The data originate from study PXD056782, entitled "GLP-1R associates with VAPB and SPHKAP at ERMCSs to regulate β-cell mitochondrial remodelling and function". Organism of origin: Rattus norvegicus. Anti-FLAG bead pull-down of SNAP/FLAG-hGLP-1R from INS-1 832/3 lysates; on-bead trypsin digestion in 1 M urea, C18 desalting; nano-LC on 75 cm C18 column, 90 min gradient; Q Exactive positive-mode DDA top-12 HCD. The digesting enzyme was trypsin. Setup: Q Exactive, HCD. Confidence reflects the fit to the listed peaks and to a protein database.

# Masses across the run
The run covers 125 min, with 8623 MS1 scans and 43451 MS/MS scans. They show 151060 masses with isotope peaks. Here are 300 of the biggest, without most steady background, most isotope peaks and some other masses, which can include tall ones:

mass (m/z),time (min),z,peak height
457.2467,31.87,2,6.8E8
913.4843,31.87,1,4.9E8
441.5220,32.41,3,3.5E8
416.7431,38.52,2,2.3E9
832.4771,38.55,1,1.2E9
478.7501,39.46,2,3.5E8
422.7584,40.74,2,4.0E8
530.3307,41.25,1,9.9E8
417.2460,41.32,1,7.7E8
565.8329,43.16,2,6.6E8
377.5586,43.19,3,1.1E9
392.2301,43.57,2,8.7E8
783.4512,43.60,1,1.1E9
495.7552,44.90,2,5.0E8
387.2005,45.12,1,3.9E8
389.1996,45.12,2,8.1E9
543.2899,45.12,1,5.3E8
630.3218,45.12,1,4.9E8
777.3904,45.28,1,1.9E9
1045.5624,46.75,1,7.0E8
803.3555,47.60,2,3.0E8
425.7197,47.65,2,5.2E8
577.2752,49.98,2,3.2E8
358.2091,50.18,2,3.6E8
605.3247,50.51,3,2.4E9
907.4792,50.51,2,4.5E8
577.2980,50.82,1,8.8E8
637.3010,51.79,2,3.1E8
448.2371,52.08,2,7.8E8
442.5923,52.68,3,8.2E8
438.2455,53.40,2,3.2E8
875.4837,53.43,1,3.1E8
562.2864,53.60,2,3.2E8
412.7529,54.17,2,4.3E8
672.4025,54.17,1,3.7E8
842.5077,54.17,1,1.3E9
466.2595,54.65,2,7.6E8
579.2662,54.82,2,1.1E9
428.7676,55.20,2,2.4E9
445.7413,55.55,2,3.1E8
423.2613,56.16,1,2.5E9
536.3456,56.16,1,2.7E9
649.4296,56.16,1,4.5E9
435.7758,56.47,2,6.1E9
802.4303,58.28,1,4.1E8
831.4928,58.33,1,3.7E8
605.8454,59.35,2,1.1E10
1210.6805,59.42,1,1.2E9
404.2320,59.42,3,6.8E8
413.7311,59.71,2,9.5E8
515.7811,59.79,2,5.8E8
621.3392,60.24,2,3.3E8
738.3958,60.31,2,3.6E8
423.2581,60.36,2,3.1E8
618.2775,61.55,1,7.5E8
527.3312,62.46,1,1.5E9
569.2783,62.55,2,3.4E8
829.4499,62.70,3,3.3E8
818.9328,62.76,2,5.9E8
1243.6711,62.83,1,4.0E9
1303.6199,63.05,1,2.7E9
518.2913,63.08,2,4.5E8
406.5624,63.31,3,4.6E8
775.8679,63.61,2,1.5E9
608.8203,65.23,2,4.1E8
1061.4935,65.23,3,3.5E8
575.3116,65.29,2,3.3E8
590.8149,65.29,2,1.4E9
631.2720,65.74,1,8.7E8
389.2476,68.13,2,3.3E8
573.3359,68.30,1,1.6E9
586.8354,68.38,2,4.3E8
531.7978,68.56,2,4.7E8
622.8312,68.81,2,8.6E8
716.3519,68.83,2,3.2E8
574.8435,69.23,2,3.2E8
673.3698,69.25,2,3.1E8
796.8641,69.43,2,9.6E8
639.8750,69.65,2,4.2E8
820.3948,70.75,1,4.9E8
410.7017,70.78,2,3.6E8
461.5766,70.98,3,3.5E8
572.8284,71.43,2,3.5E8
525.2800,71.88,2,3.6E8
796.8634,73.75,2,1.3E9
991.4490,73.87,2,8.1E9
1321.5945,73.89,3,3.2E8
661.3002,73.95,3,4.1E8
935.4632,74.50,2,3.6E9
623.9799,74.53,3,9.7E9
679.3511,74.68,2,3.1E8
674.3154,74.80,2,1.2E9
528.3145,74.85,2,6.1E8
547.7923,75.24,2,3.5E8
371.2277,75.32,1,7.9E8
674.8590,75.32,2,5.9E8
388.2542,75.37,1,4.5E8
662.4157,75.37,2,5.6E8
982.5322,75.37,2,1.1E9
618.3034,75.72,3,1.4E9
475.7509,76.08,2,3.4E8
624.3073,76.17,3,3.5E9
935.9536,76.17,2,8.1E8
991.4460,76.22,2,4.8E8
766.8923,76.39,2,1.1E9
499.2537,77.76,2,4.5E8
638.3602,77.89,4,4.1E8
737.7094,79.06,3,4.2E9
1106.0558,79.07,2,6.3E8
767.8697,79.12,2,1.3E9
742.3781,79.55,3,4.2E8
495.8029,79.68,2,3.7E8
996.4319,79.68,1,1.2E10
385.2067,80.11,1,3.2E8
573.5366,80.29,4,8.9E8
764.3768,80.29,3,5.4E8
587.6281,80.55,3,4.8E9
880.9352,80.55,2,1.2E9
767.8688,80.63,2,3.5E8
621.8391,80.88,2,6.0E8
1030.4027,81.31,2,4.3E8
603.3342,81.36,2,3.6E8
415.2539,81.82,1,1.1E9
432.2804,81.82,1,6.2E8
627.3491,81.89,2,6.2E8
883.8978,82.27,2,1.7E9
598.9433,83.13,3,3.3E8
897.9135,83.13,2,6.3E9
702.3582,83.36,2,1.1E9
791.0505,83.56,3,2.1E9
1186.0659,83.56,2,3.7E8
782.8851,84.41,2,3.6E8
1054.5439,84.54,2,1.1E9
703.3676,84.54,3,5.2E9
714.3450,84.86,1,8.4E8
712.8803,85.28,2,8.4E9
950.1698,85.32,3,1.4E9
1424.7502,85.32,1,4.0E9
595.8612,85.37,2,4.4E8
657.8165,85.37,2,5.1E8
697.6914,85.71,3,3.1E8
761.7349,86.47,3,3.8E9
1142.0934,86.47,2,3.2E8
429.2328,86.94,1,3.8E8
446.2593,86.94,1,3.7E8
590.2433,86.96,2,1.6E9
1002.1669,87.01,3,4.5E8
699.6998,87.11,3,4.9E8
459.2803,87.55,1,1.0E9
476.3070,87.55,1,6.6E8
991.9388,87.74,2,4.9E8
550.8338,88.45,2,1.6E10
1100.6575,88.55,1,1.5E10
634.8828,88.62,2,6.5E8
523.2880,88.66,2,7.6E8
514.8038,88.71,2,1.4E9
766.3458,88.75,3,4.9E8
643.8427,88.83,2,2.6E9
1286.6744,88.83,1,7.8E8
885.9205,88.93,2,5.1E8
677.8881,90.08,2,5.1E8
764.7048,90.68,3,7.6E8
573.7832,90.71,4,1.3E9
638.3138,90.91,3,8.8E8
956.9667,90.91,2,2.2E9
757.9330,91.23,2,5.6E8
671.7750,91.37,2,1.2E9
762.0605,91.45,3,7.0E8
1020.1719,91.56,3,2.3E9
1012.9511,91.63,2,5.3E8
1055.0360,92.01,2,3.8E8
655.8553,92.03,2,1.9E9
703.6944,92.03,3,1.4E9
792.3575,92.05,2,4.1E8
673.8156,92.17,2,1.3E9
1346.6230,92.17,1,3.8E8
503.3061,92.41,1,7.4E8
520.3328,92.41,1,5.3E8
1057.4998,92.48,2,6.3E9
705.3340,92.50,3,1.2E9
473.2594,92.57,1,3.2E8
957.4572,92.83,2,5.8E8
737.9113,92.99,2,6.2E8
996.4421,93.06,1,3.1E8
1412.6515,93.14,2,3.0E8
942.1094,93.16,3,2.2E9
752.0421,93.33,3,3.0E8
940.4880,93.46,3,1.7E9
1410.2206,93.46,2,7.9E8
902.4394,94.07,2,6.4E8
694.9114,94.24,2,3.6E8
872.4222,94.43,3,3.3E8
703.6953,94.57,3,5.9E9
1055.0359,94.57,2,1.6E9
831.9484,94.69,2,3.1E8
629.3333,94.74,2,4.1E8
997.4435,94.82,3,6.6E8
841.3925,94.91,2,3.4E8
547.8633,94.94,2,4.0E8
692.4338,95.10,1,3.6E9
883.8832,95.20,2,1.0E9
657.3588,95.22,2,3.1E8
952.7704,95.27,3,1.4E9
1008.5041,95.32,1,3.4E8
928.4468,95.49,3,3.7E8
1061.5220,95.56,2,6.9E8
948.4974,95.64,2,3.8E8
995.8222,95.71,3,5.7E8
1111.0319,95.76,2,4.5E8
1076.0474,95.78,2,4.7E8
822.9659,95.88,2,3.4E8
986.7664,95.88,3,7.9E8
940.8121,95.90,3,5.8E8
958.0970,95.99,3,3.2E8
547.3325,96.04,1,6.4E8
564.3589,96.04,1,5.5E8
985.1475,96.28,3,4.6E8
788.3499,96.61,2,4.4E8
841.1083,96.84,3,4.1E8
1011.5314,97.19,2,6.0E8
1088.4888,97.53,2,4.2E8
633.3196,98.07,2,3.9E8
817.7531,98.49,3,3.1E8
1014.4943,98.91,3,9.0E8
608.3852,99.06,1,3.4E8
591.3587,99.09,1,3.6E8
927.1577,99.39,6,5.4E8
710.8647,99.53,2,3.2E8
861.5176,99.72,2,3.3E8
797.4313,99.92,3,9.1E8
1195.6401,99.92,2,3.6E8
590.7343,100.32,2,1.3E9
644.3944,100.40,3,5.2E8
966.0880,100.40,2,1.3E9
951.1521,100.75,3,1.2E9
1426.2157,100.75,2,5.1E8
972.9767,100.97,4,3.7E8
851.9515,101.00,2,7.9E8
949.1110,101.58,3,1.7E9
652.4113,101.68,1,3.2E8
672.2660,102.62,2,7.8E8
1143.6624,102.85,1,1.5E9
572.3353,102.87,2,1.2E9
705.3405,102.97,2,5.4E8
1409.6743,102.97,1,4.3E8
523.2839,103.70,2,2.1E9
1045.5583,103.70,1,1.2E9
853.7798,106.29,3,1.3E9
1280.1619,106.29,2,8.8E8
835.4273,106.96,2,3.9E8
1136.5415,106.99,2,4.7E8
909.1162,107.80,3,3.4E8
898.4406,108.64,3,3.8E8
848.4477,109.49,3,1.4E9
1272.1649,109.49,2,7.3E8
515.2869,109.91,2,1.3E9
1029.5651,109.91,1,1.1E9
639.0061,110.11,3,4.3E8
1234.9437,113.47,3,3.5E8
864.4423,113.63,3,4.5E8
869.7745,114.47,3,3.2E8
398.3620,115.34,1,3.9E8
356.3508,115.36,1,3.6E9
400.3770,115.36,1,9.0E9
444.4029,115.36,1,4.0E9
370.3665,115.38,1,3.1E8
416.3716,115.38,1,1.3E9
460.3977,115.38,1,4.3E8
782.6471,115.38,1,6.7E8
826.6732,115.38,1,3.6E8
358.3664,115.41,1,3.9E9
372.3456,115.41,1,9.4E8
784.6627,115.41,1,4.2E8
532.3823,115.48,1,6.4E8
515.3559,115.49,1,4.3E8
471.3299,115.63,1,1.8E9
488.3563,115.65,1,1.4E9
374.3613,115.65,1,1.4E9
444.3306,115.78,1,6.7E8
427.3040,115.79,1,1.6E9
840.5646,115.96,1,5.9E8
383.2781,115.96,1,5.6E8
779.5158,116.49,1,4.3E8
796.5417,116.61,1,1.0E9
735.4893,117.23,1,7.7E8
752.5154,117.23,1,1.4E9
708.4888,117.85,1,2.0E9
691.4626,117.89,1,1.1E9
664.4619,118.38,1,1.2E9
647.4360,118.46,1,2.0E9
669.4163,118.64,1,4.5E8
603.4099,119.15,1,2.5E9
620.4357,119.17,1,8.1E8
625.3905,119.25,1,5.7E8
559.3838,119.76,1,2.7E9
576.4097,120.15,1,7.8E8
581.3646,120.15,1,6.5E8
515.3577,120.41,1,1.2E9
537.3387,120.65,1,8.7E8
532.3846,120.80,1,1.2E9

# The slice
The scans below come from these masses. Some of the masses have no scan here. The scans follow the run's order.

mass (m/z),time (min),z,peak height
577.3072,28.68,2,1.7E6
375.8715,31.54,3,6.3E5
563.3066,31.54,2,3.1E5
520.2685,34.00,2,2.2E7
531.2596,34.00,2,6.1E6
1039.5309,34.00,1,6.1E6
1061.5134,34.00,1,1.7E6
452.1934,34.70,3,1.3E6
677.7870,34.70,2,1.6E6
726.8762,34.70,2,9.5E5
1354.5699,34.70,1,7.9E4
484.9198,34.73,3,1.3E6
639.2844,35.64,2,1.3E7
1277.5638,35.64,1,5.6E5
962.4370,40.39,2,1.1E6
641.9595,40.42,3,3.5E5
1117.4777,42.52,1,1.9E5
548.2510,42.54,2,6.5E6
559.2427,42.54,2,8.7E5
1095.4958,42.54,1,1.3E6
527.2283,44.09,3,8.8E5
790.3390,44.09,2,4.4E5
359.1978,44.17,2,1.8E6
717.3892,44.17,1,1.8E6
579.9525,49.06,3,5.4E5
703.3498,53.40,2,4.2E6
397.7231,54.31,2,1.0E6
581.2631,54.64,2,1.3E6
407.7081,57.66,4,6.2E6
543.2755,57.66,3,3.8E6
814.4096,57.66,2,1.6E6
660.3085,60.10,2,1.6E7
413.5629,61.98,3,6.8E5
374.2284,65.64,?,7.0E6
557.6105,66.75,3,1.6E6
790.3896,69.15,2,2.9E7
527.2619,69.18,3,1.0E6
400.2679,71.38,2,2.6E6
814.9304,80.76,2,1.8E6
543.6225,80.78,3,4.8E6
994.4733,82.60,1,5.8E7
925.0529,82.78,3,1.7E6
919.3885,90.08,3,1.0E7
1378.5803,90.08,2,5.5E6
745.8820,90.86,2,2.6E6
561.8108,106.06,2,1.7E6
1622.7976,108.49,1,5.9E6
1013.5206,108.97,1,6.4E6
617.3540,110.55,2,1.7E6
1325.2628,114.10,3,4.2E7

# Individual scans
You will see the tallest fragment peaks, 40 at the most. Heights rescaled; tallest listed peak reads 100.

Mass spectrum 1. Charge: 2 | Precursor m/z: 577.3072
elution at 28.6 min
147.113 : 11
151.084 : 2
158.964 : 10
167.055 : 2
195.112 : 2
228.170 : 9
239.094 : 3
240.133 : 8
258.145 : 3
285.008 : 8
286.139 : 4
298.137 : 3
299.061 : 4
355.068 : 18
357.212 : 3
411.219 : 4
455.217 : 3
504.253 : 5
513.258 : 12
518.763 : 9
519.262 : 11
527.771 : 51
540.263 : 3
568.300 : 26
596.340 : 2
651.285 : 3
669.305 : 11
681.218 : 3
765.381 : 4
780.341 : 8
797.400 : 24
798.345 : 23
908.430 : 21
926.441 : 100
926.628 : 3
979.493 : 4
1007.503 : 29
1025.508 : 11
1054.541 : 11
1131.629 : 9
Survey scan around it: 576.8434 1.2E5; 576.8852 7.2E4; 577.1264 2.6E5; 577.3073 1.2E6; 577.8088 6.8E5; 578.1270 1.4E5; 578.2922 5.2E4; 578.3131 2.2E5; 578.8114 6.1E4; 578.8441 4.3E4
Possible sequences: {"VKEKEELEK, carrying a sodium ion in place of a proton (+21.982 Da) at an undetermined site": "90%"}
Peak labels: y7+ 926.441, y8++ 527.771, b8+ 1007.503, parent-H2O++ 568.300, y6+ 797.400, y7-H2O+ 908.430, y8+ 1054.541, y5+ 669.305, y1+ 147.113, y8-NH3++ 519.262, b2+ 228.170, y8-H2O++ 518.763, int KE-H2O 240.133, b8++ 504.253, y3+ 411.219, y4+ 540.263, int KE 258.145, b3+ 357.212, y2+ 298.137, b5-H2O+ 596.340

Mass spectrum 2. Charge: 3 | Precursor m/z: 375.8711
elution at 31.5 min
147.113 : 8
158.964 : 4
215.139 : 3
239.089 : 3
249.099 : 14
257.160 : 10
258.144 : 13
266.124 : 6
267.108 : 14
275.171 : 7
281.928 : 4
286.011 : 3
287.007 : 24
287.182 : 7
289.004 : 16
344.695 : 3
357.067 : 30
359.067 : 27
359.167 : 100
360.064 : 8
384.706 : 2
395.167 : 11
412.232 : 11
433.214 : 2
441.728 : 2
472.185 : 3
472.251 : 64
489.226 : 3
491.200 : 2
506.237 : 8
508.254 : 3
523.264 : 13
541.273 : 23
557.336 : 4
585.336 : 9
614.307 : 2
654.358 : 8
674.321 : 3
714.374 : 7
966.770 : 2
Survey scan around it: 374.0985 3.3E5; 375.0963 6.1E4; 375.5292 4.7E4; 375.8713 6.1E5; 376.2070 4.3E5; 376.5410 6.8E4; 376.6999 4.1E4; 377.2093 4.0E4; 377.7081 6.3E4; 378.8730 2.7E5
Possible sequences: {"RSDLIEHQK": "99%"}
Peak labels: b3+ 359.167, b4+ 472.251, y4+ 541.273, int EH-H2O 249.099, int EH 267.108, y2-NH3+ 258.144, y4-H2O+ 523.264, int EHQ 395.167, y3+ 412.232, y2-H2O+ 257.160, b5+ 585.336, y1+ 147.113, y5+ 654.358, y2+ 275.171, b6+ 714.374, int HQ 266.124, int IEHQ 508.254

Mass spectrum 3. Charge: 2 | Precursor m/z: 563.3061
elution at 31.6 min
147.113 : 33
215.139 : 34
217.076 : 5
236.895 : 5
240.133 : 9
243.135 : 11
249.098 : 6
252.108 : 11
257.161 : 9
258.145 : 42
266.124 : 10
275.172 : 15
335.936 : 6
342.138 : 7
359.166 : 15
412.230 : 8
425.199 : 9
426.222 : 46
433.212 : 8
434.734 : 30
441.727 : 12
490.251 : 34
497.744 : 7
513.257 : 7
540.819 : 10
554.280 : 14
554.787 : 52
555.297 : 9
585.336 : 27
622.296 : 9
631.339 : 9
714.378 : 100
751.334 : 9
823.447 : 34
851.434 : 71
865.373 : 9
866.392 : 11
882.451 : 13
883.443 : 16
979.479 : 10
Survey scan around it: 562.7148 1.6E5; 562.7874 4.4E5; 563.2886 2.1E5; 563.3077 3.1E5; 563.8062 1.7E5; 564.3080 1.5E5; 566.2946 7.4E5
Same neutral mass as scan 2, at another charge and at about the same time. The peaks in common include that scan's b3+, b5+, b6+, y1+, y2+ and y3+.
Possible sequences: {"RSDLIEHQK": "99%"}
Peak labels: b6+ 714.378, b7+ 851.434, parent-NH3++ 554.787, b7++ 426.222, y2-NH3+ 258.145, b8++ 490.251, int IE-CO 215.139, y1+ 147.113, b5+ 585.336, y2+ 275.172, b3+ 359.166, int IE 243.135, int HQ 266.124, y2-H2O+ 257.161, y3+ 412.230, b3-NH3+ 342.138

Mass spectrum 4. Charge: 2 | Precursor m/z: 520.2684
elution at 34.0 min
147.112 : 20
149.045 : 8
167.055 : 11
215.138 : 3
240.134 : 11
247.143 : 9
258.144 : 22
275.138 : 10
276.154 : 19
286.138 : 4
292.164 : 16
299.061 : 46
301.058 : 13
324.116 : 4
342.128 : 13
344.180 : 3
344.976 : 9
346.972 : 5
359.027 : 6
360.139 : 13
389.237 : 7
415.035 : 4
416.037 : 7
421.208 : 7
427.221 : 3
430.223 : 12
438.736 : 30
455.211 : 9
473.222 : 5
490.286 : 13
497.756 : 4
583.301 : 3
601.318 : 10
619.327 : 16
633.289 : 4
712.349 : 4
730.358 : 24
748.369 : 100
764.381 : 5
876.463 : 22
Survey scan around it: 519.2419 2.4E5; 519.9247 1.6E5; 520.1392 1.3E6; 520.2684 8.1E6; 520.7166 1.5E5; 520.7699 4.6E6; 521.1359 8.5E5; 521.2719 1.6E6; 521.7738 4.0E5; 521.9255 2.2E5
Possible sequences: {"YKEETIEK": "99%"}
Peak labels: y6+ 748.369, y7++ 438.736, y6-H2O+ 730.358, y7+ 876.463, y2-H2O+ 258.144, y1+ 147.112, y2+ 276.154, b2+ 292.164, y5+ 619.327, int EET 360.139, int EET-H2O 342.128, y4+ 490.286, y7-NH3++ 430.223, y5-H2O+ 601.318, b2-NH3+ 275.138, y3+ 389.237, b3+ 421.208, b6+ 764.381, int EETI 473.222, b5-H2O+ 633.289, int ETI 344.180, int TI 215.138

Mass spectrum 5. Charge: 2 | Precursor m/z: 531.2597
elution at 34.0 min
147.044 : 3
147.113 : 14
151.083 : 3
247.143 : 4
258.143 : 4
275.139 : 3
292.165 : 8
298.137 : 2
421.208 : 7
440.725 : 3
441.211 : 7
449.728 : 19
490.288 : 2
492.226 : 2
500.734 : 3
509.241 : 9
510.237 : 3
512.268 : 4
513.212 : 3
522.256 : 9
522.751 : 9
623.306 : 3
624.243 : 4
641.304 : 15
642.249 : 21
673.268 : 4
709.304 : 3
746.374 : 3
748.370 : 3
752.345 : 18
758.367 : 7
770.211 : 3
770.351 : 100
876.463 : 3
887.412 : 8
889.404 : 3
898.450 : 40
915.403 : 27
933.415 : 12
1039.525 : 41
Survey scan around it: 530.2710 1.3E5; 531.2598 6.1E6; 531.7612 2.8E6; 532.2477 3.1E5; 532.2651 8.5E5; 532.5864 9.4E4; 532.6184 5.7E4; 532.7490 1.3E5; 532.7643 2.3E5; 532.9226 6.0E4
Relative to scan 4, the neutral mass is about 21.98 Da heavier. Recurring here: that scan's b2+, b3+, y1+ and y4+. Moved by the same mass, divided by the ion's charge: that scan's y5+ to 641.304, y6+ to 770.351, y7+ to 898.450, y7++ to 449.728.
Possible sequences: {"YKEETIEK plus a sodium ion in place of a proton (+21.982 Da), site not determined": "90%"}
Peak labels: y6+ 770.351, y7+ 898.450, b7+ 915.403, y7++ 449.728, y6-H2O+ 752.345, y5+ 641.304, y1+ 147.113, parent-H2O++ 522.256, parent-NH3++ 522.751, b2+ 292.165, a7+ 887.412, y7-NH3++ 441.211, b3+ 421.208, y2-H2O+ 258.143, y5-H2O+ 623.306, b2-NH3+ 275.139, y7-H2O++ 440.725, y4+ 490.288

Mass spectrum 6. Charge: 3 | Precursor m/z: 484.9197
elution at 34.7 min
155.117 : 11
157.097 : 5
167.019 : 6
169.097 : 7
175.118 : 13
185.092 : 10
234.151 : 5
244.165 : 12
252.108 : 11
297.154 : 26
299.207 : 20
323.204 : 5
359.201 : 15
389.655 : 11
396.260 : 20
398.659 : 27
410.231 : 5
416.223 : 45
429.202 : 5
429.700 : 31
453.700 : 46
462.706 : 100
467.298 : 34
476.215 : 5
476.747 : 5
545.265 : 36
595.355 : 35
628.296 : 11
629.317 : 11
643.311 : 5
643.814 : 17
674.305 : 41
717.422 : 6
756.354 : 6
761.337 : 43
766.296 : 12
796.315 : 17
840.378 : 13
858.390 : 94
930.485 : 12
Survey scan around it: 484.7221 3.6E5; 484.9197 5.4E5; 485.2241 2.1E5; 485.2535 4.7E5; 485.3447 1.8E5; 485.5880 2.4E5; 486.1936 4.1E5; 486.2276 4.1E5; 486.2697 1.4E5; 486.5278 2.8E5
Possible sequences: {"KVAPAQPSEEGPSR": "99%"}
Peak labels: y8+ 858.390, y4+ 416.223, y7+ 761.337, y6+ 674.305, y5+ 545.265, b6+ 595.355, b5+ 467.298, y8++ 429.700, int PAQ 297.154, b4+ 396.260, b3+ 299.207, y3+ 359.201, y1+ 175.118, y8-H2O+ 840.378, int PS 185.092, int AP 169.097, int PS-CO 157.097, b5++ 234.151

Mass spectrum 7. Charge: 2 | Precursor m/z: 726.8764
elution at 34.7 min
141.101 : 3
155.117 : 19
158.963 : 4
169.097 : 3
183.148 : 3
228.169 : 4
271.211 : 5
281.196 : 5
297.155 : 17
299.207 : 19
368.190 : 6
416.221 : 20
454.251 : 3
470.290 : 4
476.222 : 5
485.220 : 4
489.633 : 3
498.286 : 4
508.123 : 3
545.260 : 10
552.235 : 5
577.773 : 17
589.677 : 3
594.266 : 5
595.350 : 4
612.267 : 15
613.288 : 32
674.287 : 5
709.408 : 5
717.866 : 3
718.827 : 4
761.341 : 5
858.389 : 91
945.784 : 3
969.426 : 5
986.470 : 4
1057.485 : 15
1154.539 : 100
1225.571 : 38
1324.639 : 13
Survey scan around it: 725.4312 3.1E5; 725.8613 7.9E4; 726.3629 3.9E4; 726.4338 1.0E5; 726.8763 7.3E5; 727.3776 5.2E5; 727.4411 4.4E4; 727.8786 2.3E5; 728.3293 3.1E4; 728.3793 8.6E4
The same neutral mass as scan 6, at another charge and at about the same time. The peaks in common include that scan's b3+, b6+, y4+, y5+, y7+ and y8+.
Possible sequences: {"KVAPAQPSEEGPSR": "99%"}
Peak labels: y11+ 1154.539, y8+ 858.389, y12+ 1225.571, y12++ 613.288, y4+ 416.221, b3+ 299.207, y11++ 577.773, int PAQ 297.155, y10+ 1057.485, y13+ 1324.639, y5+ 545.260, int APAQ 368.190, b3-H2O+ 281.196, y7+ 761.341, a3+ 271.211, y9-NH3+ 969.426, b2+ 228.169, y9-NH3++ 485.220, b6+ 595.350, parent-H2O++ 717.866, int AP 169.097, int AP-CO 141.101

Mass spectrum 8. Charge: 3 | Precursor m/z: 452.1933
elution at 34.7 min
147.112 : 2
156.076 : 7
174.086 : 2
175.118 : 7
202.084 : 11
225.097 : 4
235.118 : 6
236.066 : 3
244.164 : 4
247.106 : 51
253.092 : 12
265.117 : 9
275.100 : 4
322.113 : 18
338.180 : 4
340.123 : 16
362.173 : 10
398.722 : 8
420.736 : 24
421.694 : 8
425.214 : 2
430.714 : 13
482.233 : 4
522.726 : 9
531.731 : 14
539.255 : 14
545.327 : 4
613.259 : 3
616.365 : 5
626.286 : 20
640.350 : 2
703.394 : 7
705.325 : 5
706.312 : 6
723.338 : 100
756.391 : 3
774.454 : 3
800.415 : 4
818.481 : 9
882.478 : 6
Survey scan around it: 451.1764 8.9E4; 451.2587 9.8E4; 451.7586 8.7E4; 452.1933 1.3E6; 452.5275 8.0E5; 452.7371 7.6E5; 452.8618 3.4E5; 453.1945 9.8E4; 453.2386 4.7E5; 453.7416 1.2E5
Possible sequences: {"EYSDHPSGGSYR": "99%"}
Peak labels: y7+ 723.338, y6+ 626.286, int SDH-H2O 322.113, int SDH 340.123, y10++ 531.731, y5+ 539.255, int DH 253.092, y7++ 362.173, y10-H2O++ 522.726, a2+ 265.117, y8-H2O++ 421.694, y1+ 175.118, int HP 235.118, y7-NH3+ 706.312, y7-H2O+ 705.325, b2-H2O+ 275.100, int DH-CO 225.097, y4+ 482.233, y2+ 338.180, y11++ 613.259, y3+ 425.214

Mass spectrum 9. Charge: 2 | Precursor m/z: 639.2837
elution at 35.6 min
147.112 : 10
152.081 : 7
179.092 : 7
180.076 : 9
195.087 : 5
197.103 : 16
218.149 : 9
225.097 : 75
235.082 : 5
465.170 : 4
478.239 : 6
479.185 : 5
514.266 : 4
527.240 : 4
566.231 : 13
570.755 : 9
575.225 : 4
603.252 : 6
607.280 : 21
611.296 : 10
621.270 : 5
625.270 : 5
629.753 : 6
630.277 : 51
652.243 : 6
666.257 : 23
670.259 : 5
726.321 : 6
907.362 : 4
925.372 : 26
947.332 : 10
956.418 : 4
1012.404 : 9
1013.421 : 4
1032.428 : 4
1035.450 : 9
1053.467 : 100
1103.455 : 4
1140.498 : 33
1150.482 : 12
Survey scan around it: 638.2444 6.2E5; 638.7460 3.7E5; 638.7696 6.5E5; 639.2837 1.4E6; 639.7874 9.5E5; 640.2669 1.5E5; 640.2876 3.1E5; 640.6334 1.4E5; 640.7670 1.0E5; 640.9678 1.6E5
Possible sequences: {"HSPTEDEEIAK with a sodium ion in place of a proton (+21.982 Da) (unlocalised)": "90%"}
Peak labels: y9+ 1053.467, b2+ 225.097, parent-H2O++ 630.277, y10+ 1140.498, a2+ 197.103, b10++ 566.231, b8+ 947.332, y1+ 147.112, y5+ 611.296, y10++ 570.755, y9-H2O+ 1035.450, y2+ 218.149, y6+ 726.321, y8+ 956.418, y9++ 527.240

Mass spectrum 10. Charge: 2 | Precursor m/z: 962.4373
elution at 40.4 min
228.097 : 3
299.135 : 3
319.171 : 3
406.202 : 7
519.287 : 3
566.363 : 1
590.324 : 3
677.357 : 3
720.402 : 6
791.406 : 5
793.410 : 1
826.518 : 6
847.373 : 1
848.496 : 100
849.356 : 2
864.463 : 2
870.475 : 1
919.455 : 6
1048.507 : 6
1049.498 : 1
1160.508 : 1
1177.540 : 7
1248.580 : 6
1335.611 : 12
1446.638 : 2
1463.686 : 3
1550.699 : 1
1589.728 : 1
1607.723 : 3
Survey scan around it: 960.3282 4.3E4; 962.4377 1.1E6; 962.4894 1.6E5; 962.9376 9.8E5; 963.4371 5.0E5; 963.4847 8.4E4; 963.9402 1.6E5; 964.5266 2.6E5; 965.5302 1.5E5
Possible sequences: {"GSTAGSQSAEEQNSALSGSR": "99%"}
Peak labels: y13+ 1335.611, y11+ 1177.540, y4+ 406.202, y10+ 1048.507, y12+ 1248.580, y9+ 919.455, y8+ 791.406, y5+ 519.287, y3+ 319.171, y16+ 1607.723, y6+ 590.324, b4-H2O+ 299.135, y7+ 677.357, b3-H2O+ 228.097, y14-NH3+ 1446.638, y15+ 1550.699, y11-NH3+ 1160.508

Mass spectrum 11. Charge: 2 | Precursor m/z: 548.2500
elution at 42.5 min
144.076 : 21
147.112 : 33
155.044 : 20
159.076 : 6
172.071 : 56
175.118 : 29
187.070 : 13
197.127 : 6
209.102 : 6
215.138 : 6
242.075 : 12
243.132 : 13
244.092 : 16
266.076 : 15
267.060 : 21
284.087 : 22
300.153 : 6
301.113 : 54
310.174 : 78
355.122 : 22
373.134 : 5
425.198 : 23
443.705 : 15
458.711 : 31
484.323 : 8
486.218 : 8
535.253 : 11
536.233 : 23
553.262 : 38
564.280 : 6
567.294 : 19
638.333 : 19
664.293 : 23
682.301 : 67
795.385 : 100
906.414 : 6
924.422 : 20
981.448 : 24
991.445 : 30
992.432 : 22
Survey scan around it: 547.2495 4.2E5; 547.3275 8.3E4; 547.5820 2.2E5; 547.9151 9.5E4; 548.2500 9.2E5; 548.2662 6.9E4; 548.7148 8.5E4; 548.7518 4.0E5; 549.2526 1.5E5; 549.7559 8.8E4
Possible sequences: {"NGELEQDYK": "99%"}
Peak labels: y6+ 795.385, y2+ 310.174, y5+ 682.301, b2+ 172.071, b3+ 301.113, y4+ 553.262, y1+ 147.112, y8+ 981.448, y4-NH3+ 536.233, y3+ 425.198, y5-H2O+ 664.293, b3-NH3+ 284.087, int EQD-H2O 355.122, a2+ 144.076, b2-NH3+ 155.044, y7+ 924.422, int QD 244.092, int GE 187.070, int EL 243.132, y4-H2O+ 535.253, int LEQD 486.218, y7-H2O+ 906.414, int EL-CO 215.138, int GEL 300.153, int GE-CO 159.076, int EQD 373.134

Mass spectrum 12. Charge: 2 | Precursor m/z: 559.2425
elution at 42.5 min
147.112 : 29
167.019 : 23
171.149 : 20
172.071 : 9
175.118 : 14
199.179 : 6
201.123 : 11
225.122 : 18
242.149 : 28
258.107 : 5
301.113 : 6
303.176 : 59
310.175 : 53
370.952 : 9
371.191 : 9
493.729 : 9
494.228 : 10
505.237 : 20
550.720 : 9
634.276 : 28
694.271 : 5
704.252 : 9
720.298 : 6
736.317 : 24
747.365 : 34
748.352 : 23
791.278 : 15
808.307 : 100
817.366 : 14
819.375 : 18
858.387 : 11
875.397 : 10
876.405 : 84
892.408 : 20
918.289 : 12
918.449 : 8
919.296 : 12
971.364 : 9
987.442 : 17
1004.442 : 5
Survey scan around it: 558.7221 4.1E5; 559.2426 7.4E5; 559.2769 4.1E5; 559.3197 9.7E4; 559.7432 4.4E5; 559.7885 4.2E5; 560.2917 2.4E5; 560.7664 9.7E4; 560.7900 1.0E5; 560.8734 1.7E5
Compared with scan 11, the neutral mass is about 21.98 Da heavier. Recurring here: that scan's b2+, b3+, y1+ and y2+. Shifted by that mass: scan 11's y6+ to 817.366.
Possible sequences: {"NGELEQDYK and a sodium ion in place of a proton (+21.982 Da), position not fixed by the fragments": "90%"}
Peak labels: b7+ 808.307, y2+ 310.175, y1+ 147.112, b7-NH3+ 791.278, y6+ 817.366, b8+ 971.364, b2+ 172.071, b3+ 301.113

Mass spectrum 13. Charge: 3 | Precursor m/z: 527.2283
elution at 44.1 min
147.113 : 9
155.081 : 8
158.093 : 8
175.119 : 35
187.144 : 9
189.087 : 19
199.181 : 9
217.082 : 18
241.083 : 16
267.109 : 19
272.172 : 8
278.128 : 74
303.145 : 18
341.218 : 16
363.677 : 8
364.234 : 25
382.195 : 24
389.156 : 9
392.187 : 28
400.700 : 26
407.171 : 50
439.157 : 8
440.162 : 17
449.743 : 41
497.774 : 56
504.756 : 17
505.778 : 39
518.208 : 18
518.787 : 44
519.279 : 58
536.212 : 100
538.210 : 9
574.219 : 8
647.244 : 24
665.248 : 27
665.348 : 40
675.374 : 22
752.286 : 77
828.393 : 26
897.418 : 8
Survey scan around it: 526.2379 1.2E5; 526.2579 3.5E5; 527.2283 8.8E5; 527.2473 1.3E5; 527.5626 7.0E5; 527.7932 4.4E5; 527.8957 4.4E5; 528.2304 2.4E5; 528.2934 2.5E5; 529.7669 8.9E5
Possible sequences: {"IIHEDGYSEEECR": "99%"}
Peak labels: y4+ 536.212, y6+ 752.286, y2+ 278.128, y3+ 407.171, y1+ 175.119, b7+ 828.393, b3+ 364.234, y5-H2O+ 647.244, int SE-CO 189.087, int HE 267.109, int SE 217.082, y4-H2O+ 518.208, a2+ 199.181, y3-H2O+ 389.156, int HEDG 439.157, b8-H2O+ 897.418, y1-NH3+ 158.093

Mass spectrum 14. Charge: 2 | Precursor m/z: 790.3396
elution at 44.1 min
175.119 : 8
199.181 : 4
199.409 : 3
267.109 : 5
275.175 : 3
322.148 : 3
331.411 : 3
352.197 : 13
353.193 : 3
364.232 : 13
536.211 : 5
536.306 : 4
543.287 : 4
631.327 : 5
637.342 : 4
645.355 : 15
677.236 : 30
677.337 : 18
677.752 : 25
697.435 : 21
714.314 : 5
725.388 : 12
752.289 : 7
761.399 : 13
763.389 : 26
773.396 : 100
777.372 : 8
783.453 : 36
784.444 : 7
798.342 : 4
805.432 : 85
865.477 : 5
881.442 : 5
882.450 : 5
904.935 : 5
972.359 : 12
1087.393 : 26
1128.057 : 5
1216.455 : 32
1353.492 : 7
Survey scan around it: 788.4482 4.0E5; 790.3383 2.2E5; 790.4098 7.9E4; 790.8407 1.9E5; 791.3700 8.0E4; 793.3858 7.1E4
The same neutral mass as scan 13, at another charge and at about the same time. Recurring here: scan 13's b3+, y1+, y4+ and y6+.
Possible sequences: {"IIHEDGYSEEECR": "99%"}
Peak labels: y10+ 1216.455, y9+ 1087.393, b3+ 364.232, y8+ 972.359, y1+ 175.119, y11+ 1353.492, y6+ 752.289, y4+ 536.211, a2+ 199.181

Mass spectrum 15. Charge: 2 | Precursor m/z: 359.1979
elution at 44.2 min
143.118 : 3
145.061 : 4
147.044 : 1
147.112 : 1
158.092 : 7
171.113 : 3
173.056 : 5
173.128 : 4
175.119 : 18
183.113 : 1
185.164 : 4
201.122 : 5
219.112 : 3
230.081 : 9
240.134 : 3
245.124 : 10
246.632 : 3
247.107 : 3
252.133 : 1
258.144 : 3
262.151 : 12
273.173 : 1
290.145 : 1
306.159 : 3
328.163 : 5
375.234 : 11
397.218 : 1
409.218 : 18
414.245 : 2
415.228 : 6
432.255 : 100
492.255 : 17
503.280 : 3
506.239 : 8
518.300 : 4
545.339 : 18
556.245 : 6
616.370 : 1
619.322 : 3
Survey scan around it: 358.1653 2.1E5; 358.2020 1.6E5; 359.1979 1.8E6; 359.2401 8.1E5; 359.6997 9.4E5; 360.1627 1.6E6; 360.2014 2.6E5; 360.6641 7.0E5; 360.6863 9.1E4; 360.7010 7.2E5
Possible sequences: {"GDIGLSR": "98%"}
Peak labels: y4+ 432.255, y5+ 545.339, y1+ 175.119, y2+ 262.151, y3+ 375.234, y2-NH3+ 245.124, y1-NH3+ 158.092, y4-NH3+ 415.228, b2+ 173.056, int LS 201.122, a2+ 145.061, int LS-CO 173.128, a3+ 258.144, int IG-CO 143.118, int IG 171.113, y4-H2O+ 414.245, y5++ 273.173, int LS-H2O 183.113

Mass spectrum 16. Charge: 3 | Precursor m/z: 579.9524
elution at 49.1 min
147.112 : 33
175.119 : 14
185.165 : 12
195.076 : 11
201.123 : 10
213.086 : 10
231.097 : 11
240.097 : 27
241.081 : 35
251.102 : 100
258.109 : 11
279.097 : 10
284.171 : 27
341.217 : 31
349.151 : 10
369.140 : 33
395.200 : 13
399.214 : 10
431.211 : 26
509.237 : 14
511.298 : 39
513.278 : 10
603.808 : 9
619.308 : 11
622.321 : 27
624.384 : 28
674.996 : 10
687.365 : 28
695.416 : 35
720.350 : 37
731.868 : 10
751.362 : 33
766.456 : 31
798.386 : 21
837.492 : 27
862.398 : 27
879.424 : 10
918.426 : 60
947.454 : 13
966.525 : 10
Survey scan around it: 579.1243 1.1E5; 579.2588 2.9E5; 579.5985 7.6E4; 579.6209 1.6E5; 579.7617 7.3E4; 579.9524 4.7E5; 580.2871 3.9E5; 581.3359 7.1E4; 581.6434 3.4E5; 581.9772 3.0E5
Possible sequences: {"EEQQQEEAAALVQHK": "98%"}
Peak labels: y4+ 511.298, b2-H2O+ 241.081, y6+ 695.416, b3-H2O+ 369.140, y1+ 147.112, y7+ 766.456, int LVQ 341.217, y5+ 624.384, y8+ 837.492, y2+ 284.171, y3-NH3+ 395.200, a2+ 231.097, y9+ 966.525, y13-NH3++ 731.868, y11-NH3++ 603.808

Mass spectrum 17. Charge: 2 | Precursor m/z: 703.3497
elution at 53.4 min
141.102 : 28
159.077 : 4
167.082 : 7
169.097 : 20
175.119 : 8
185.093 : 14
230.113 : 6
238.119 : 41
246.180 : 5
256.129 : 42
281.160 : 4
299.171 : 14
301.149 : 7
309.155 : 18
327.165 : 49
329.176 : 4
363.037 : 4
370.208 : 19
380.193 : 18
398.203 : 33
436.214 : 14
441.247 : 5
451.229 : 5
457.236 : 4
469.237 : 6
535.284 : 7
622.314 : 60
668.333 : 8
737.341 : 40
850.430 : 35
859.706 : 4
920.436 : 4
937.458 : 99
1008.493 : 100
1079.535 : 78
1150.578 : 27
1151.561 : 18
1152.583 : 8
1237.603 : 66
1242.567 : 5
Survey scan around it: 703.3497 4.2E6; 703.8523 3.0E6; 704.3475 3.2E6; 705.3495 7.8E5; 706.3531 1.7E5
Possible sequences: {"APSAAASLDSVSSSR": "99%"}
Peak labels: y10+ 1008.493, y9+ 937.458, y11+ 1079.535, y13+ 1237.603, y6+ 622.314, b4+ 327.165, b3+ 256.129, b3-H2O+ 238.119, y7+ 737.341, y8+ 850.430, b5+ 398.203, a2+ 141.102, y12+ 1150.578, b2+ 169.097, a5+ 370.208, b5-H2O+ 380.193, b4-H2O+ 309.155, a4+ 299.171, y4+ 436.214, int PS 185.093, y1+ 175.119, int PS-H2O 167.082, y5+ 535.284, int SAAA 301.149, int SAA 230.113, b6+ 469.237, b6-H2O+ 451.229, a6+ 441.247, int SA 159.077, y9-NH3+ 920.436

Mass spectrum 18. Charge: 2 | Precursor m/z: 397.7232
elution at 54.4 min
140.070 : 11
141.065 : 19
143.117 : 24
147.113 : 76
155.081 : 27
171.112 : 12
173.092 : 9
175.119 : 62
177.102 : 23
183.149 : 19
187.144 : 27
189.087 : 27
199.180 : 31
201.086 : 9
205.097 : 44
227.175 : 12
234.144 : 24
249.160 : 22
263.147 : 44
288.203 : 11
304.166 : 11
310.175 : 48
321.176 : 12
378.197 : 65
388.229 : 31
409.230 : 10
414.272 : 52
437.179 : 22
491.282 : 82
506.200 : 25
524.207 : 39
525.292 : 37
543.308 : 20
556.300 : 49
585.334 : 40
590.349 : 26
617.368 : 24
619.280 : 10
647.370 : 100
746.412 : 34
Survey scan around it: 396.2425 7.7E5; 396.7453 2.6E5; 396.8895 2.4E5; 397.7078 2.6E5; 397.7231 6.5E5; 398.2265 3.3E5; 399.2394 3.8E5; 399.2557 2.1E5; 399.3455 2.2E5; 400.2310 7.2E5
Possible sequences: {"FGVLGSSK": "99%"}
Peak labels: y7+ 647.370, y5+ 491.282, y1+ 147.113, y4+ 378.197, b2+ 205.097, y6+ 590.349, y2+ 234.144, a2+ 177.102, y3+ 321.176, b3+ 304.166

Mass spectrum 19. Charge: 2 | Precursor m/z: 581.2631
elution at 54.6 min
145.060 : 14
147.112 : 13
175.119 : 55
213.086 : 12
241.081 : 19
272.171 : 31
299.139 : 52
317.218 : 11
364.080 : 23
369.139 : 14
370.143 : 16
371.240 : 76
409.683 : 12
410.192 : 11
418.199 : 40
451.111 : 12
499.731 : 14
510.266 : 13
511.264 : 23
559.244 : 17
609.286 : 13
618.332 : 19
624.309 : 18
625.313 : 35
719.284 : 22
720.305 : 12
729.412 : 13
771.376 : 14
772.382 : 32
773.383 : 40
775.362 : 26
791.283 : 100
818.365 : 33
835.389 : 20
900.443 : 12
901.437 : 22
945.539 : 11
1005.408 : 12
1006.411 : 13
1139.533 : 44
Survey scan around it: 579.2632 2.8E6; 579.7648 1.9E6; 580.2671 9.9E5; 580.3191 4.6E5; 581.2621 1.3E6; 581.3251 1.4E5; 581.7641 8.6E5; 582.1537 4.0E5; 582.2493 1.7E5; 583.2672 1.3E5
Possible sequences: {"YYPTEDVPR, carrying a sodium ion in place of a proton (+21.982 Da) at an undetermined site": "90%"}
Peak labels: b6+ 791.283, y3+ 371.240, y1+ 175.119, a2+ 299.139, y7++ 418.199, y7-NH3+ 818.365, y2+ 272.171, y7+ 835.389, y8++ 499.731, y7-NH3++ 409.683

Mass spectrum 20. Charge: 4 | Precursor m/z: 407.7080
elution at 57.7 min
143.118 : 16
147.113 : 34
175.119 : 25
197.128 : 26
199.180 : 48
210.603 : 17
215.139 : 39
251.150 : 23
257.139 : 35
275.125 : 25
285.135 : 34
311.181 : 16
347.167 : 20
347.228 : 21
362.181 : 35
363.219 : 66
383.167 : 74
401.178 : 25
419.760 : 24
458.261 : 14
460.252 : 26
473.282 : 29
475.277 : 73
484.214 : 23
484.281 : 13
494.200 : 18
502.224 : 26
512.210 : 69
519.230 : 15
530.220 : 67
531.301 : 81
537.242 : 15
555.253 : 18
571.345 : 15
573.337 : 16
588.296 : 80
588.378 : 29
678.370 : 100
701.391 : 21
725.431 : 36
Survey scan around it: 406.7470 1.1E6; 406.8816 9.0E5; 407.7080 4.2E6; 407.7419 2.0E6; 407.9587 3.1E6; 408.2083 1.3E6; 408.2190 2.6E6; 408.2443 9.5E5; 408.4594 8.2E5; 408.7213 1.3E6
Possible sequences: {"ERDEMEIHLQSLK": "99%"}
Peak labels: b3-H2O+ 383.167, y8-H2O++ 475.277, b4-H2O+ 512.210, b4+ 530.220, y6++ 363.219, y6+ 725.431, y1+ 147.113, a4+ 502.224, b3+ 401.178, y7++ 419.760, int IH 251.150, y3+ 347.228, y5-NH3+ 571.345, y4-NH3+ 458.261, y8++ 484.281

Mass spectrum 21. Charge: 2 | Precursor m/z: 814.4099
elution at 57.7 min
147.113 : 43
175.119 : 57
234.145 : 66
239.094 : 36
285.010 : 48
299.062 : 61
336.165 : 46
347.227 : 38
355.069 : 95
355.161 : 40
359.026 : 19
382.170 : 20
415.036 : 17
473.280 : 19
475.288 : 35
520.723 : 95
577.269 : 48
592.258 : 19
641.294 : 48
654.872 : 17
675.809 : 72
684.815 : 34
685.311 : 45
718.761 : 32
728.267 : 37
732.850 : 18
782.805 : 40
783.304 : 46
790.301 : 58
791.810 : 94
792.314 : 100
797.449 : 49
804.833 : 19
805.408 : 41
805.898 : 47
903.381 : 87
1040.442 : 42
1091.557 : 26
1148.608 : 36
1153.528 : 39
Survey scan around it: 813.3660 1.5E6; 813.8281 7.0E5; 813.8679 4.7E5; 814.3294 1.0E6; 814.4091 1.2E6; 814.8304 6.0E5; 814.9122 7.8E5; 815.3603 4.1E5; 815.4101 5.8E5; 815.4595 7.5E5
Possible sequences: {"ERDEMEIHLQSLK": "98%"}
Peak labels: b8++ 520.723, b7+ 903.381, b11-H2O++ 675.809, b6+ 790.301, b10++ 641.294, b9++ 577.269, parent-NH3++ 805.898, b11++ M+1 685.311, y1+ 147.113, b8+ 1040.442, parent-H2O++ 805.408, b9+ 1153.528, y3+ 347.227, y4+ 475.288, b11++ 684.815, b12-NH3++ 732.850

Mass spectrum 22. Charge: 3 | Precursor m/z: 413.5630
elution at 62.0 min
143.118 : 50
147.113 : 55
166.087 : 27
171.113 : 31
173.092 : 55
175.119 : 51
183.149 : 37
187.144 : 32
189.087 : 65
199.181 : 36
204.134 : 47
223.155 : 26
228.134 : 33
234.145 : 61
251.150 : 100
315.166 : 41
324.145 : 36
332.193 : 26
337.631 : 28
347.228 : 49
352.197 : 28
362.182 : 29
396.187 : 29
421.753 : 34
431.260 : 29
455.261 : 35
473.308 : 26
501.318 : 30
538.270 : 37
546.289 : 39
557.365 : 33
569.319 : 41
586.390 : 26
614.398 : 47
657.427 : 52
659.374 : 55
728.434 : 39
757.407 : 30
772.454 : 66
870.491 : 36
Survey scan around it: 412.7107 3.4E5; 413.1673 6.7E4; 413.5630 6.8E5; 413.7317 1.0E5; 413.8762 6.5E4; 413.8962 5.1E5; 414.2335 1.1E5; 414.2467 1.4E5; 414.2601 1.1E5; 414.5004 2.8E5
Possible sequences: {"SELHLLDVQGK": "99%"}
Peak labels: y7+ 772.454, a2+ 189.087, y1+ 147.113, y6+ 659.374, y2+ 204.134, y3-NH3+ 315.166, y5+ 546.289, b10-NH3++ 538.270, y8++ 455.261, y4+ 431.260, y3+ 332.193

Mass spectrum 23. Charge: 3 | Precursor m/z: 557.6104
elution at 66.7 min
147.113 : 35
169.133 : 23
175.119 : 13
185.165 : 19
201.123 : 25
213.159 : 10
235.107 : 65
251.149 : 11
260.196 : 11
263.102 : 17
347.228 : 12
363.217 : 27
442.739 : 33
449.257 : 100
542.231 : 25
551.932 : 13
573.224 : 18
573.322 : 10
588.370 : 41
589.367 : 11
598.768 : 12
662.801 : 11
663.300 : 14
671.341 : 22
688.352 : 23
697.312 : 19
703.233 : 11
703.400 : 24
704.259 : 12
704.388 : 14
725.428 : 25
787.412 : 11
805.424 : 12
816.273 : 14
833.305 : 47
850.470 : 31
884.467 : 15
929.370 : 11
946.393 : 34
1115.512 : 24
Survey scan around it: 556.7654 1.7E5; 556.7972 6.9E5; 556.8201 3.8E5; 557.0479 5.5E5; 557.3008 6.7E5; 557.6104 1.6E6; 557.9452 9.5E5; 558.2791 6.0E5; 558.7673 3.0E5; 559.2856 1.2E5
Against scan 21, this peptide measures about 43.00 Da heavier. The peaks in common include scan 21's y1+ and y3+. Shifted by that mass, divided by the ion's charge: scan 21's b6+ to 833.305, b7+ to 946.393, b8++ to 542.231, b9++ to 598.768, b10++ to 662.801.
Possible sequences: {"(carb)-ERDEMEIHLQSLK": "60%"}
Peak labels: b6+ 833.305, y5+ 588.370, y1+ 147.113, b7+ 946.393, y6++ 363.217, b8++ 542.231, y6+ 725.428, int SL 201.123, b11-H2O++ 697.312, b4+ 573.224, b6-NH3+ 816.273, b10++ M+1 663.300, parent-NH3+++ 551.932, b9++ 598.768, b5+ 704.259, y3+ 347.228, b7-NH3+ 929.370, int IH 251.149, y2+ 260.196, b10++ 662.801

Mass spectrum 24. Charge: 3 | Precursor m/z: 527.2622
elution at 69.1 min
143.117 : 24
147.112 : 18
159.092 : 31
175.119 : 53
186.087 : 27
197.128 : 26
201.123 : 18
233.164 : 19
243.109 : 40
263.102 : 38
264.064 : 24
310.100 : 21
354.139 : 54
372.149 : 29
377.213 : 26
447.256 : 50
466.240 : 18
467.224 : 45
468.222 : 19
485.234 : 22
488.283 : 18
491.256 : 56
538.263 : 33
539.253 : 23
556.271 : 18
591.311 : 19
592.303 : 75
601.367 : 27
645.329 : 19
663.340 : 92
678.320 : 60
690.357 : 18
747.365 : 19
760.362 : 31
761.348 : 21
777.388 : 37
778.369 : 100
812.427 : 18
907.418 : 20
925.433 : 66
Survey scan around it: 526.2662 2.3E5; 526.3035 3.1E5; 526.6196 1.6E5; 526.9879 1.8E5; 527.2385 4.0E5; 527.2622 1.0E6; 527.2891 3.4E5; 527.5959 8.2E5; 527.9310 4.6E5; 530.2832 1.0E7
Possible sequences: {"EGGQIAVFDATNTTR": "99%"}
Peak labels: y7+ 778.369, y6+ 663.340, y5+ 592.303, y8+ 925.433, y4+ 491.256, b4-H2O+ 354.139, y1+ 175.119, b5-H2O+ 467.224, int GGQ 243.109, int FD 263.102, b6-H2O+ 538.263, y7-H2O+ 760.362, b4+ 372.149, int GQ 186.087, y3+ 377.213, b5+ 485.234, y8-H2O+ 907.418, y6-H2O+ 645.329, b6+ 556.271

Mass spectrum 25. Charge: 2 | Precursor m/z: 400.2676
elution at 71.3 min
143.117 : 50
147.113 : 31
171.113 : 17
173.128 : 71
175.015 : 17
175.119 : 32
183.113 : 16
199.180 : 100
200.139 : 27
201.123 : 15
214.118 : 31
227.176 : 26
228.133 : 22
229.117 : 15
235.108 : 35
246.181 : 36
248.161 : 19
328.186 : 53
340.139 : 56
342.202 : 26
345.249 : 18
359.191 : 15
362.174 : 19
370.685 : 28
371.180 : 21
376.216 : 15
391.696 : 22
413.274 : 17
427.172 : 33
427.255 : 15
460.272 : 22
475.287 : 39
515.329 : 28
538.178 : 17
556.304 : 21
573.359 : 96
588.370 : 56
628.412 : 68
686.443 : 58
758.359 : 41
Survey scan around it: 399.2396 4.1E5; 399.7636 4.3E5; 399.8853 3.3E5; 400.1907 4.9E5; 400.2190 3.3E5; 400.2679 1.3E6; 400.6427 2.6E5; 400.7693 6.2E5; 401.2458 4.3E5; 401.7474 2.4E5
Possible sequences: {"ILLDVVK": "99%"}
Peak labels: a2+ 199.180, y5+ 573.359, y6+ 686.443, int LDV 328.186, y2+ 246.181, y1+ 147.113, int LLD 342.202, b2+ 227.176, y4+ 460.272, y3+ 345.249, int LDVV 427.255

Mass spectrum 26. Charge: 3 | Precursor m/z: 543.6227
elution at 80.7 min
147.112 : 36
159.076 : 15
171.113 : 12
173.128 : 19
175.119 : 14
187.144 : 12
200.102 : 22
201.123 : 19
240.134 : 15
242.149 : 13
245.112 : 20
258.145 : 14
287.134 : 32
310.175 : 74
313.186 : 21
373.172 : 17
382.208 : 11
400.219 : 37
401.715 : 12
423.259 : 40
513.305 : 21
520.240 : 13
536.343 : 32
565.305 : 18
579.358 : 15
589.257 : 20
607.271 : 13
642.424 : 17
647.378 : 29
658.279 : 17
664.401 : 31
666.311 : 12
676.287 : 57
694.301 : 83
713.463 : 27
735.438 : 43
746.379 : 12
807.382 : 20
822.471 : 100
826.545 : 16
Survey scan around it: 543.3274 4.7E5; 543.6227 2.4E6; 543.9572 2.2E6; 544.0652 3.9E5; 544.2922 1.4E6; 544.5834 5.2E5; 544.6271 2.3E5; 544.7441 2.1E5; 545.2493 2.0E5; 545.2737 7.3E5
Possible sequences: {"KEDFSSLSAQLLYK": "99%"}
Peak labels: y7+ 822.471, b6+ 694.301, y2+ 310.175, b6-H2O+ 676.287, y6+ 735.438, y3+ 423.259, int LSAQ 400.219, y1+ 147.112, int SAQ 287.134, y4+ 536.343, y5+ 664.401, y5-NH3+ 647.378, int AQ 200.102, int AQL 313.186, b7+ 807.382, b5-H2O+ 589.257, int SL-CO 173.128, int SL 201.123, b3+ 373.172, b2-H2O+ 240.134, int SA 159.076, b2+ 258.145, int QL 242.149, b5+ 607.271, b4+ 520.240, a6+ 666.311

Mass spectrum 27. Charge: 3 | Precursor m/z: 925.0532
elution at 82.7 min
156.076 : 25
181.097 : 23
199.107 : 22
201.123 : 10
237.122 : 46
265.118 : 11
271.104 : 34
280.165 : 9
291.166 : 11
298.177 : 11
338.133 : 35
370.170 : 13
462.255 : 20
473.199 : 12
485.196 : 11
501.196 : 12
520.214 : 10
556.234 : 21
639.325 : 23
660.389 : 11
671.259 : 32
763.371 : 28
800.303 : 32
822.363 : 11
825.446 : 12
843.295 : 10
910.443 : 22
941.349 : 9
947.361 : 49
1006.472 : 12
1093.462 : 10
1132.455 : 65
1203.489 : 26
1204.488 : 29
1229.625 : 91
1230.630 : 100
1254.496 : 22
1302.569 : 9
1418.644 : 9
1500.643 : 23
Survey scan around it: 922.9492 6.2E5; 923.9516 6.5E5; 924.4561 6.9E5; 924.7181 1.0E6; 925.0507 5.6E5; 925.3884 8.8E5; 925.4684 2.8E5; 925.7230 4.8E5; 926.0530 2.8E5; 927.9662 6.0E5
Possible sequences: {"TYEDGM(ox)EVETTPTVAGQFEDADVDH as its M+1 isotope": "99%"}
Peak labels: y10+ 1132.455, y8+ 947.361, a2+ 237.122, y2+ 271.104, y6+ 671.259, y7+ 800.303, y11+ M+1 1204.488, y11+ 1203.489, y1+ 156.076, int TP-H2O 181.097, y14+ 1500.643, int TP 199.107, b11-H2O+ 1254.496, y5+ 556.234, y3+ 370.170, y4+ 485.196, b2+ 265.118, int PTV 298.177, int TV 201.123, int PTV-H2O 280.165, b8+ 941.349, y12+ 1302.569

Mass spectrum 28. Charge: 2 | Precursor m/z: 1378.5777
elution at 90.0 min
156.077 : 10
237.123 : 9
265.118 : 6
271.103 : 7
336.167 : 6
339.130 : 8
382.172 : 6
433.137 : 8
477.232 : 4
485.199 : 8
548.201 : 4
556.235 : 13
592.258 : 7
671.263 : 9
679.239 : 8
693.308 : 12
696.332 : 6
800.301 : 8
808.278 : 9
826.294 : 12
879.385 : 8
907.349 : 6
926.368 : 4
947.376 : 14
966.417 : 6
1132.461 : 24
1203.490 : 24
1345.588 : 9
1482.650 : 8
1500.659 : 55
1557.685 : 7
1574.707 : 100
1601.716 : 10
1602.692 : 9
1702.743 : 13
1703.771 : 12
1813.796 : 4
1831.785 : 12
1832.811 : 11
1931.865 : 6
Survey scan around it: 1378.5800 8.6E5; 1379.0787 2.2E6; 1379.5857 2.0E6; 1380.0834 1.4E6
Possible sequences: {"TYEDGMEVETTPTVAGQFEDADVDH": "99%"}
Peak labels: y14+ 1500.659, y11+ 1203.490, y10+ 1132.461, y8+ 947.376, y5+ 556.235, y16+ 1702.743, y13-H2O++ 693.308, y17+ 1831.785, b7+ 826.294, y15+ 1601.716, y1+ 156.077, b7-H2O+ 808.278, a2+ 237.123, y6+ 671.263, b6-H2O+ 679.239, y4+ 485.199, int EDGM 433.137, y7+ 800.301, y14-H2O+ 1482.650, y2+ 271.103, b8-H2O+ 907.349, b2+ 265.118, b5-H2O+ 548.201, y17-H2O+ 1813.796

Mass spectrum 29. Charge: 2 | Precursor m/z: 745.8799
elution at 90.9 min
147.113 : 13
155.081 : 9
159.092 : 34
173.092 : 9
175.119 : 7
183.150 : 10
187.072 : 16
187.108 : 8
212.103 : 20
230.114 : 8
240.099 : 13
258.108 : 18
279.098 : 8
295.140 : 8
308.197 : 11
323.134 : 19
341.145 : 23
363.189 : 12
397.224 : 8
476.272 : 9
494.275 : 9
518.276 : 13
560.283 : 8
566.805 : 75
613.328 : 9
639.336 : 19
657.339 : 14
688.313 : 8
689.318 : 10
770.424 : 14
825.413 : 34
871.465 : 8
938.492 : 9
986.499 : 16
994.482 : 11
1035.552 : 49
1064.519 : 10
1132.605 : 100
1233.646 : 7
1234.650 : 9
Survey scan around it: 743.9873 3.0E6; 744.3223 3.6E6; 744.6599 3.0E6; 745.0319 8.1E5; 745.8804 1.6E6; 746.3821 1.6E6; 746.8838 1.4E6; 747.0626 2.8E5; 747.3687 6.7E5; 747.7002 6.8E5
Possible sequences: {"EGATPPIWYLTDK": "99%"}
Peak labels: y9+ 1132.605, y9++ 566.805, y8+ 1035.552, imm W 159.092, y6+ 825.413, b4-H2O+ 341.145, y5+ 639.336, b3+ 258.108, b2+ 187.072, int PPIWY 657.339, int PPIWYL 770.424, y1+ 147.113, y8++ 518.276, b3-H2O+ 240.099, y3+ 363.189, int PPI 308.197, y4+ 476.272, int AT 173.092, int PPIW 494.275, int AT-H2O 155.081, y10+ M+1 1234.650, y7+ 938.492, int PIW 397.224, int PIWY 560.283, a3+ 230.114, y10+ 1233.646

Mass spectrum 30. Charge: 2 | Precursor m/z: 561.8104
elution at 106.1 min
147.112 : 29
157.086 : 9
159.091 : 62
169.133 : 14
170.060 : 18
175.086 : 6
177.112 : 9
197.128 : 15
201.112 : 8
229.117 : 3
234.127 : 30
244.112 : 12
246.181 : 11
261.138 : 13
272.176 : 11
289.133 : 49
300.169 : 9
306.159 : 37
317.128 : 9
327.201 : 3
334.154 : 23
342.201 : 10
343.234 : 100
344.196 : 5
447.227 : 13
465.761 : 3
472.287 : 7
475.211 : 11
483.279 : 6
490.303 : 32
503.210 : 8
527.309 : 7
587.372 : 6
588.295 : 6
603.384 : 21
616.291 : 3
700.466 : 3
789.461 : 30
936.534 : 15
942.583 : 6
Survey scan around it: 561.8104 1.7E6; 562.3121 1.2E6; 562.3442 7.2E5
Possible sequences: {"WFWLFPVK": "99%"}
Peak labels: y3+ 343.234, imm W 159.091, a2+ 306.159, y4+ 490.303, y6+ 789.461, y1+ 147.112, b2+ 334.154, y5+ 603.384, y7+ 936.534, int PV 197.128, int PV-CO 169.133, y2+ 246.181, int WL-CO 272.176, int WL 300.169, y4-H2O+ 472.287, int FPV 344.196

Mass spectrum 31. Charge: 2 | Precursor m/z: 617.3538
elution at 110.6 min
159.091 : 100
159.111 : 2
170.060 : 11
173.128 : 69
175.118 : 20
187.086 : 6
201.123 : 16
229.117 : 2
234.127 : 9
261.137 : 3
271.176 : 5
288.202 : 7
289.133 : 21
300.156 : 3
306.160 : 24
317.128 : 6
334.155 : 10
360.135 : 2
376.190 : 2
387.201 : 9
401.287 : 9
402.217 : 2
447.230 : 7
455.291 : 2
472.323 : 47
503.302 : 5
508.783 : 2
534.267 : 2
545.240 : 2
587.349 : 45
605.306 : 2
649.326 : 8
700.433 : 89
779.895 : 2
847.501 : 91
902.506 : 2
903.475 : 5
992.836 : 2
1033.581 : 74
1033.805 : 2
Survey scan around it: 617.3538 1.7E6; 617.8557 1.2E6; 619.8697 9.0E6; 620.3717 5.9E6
Possible sequences: {"SIWFLDALLR": "99%"}
Peak labels: imm W 159.091, y7+ 847.501, y6+ 700.433, y8+ 1033.581, a2+ 173.128, y4+ 472.323, y5+ 587.349, int WF-CO 306.160, y1+ 175.118, b2+ 201.123, int WF 334.155, y3+ 401.287, b3+ 387.201, y2+ 288.202, y2-NH3+ 271.176, int LDA 300.156, b4+ 534.267, y8-NH3++ 508.783, int LD 229.117

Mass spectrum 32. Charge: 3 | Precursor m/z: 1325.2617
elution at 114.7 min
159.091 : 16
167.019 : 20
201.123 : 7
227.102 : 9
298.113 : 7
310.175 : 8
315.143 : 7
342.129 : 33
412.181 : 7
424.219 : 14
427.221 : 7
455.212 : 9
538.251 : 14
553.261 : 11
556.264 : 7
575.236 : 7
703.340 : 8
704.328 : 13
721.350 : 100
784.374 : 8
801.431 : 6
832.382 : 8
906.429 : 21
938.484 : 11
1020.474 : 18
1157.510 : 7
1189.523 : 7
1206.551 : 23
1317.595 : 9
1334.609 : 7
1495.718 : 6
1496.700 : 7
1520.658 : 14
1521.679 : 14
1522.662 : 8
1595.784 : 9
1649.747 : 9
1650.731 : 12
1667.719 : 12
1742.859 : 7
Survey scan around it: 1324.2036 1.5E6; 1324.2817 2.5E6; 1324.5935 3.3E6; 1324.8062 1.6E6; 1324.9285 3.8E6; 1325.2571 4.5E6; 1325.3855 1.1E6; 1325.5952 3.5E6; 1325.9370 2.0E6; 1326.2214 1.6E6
Possible sequences: unidentified

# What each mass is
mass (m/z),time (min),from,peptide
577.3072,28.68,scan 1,VKEKEELEK + a sodium ion in place of a proton (+21.982 Da) (site open)
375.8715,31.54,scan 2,RSDLIEHQK
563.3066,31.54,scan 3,RSDLIEHQK
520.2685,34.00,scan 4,YKEETIEK
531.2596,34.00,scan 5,"YKEETIEK plus a sodium ion in place of a proton (+21.982 Da), site not determined"
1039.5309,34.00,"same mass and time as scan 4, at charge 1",YKEETIEK
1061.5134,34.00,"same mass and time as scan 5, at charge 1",YKEETIEK + a sodium ion in place of a proton (+21.982 Da) (site open)
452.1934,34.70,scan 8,EYSDHPSGGSYR
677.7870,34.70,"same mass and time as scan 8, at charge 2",EYSDHPSGGSYR
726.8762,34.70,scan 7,KVAPAQPSEEGPSR
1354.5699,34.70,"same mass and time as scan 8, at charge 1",EYSDHPSGGSYR
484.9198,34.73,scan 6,KVAPAQPSEEGPSR
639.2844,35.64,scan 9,"HSPTEDEEIAK plus a sodium ion in place of a proton (+21.982 Da), site not determined"
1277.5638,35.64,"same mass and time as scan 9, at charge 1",HSPTEDEEIAK with a sodium ion in place of a proton (+21.982 Da); the site is not settled
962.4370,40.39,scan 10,GSTAGSQSAEEQNSALSGSR
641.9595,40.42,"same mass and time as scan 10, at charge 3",GSTAGSQSAEEQNSALSGSR
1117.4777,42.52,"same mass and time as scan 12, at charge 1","NGELEQDYK and a sodium ion in place of a proton (+21.982 Da), position not fixed by the fragments"
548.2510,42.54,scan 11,NGELEQDYK
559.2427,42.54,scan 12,NGELEQDYK with a sodium ion in place of a proton (+21.982 Da) (unlocalised)
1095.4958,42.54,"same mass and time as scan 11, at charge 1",NGELEQDYK
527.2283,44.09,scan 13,IIHEDGYSEEECR
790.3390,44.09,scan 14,IIHEDGYSEEECR
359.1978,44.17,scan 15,GDIGLSR
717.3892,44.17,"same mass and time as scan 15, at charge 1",GDIGLSR
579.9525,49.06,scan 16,EEQQQEEAAALVQHK
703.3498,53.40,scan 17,APSAAASLDSVSSSR
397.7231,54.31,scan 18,FGVLGSSK
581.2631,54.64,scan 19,"YYPTEDVPR and a sodium ion in place of a proton (+21.982 Da), position not fixed by the fragments"
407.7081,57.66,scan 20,ERDEMEIHLQSLK
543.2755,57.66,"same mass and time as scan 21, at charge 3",ERDEMEIHLQSLK
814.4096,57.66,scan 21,ERDEMEIHLQSLK
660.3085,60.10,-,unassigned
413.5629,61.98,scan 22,SELHLLDVQGK
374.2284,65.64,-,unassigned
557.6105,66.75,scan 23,(carb)-ERDEMEIHLQSLK (uncertain)
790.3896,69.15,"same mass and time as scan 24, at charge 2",EGGQIAVFDATNTTR
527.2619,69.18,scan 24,EGGQIAVFDATNTTR
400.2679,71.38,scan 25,ILLDVVK
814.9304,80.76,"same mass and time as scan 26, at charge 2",KEDFSSLSAQLLYK
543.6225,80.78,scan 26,KEDFSSLSAQLLYK
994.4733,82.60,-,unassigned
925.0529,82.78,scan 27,TYEDGM(ox)EVETTPTVAGQFEDADVDH as its M+1 isotope
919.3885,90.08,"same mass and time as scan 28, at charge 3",TYEDGMEVETTPTVAGQFEDADVDH
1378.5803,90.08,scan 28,TYEDGMEVETTPTVAGQFEDADVDH
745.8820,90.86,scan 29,EGATPPIWYLTDK
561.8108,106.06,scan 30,WFWLFPVK
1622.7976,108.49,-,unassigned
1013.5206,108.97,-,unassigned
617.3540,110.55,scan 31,SIWFLDALLR
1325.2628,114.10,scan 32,unassigned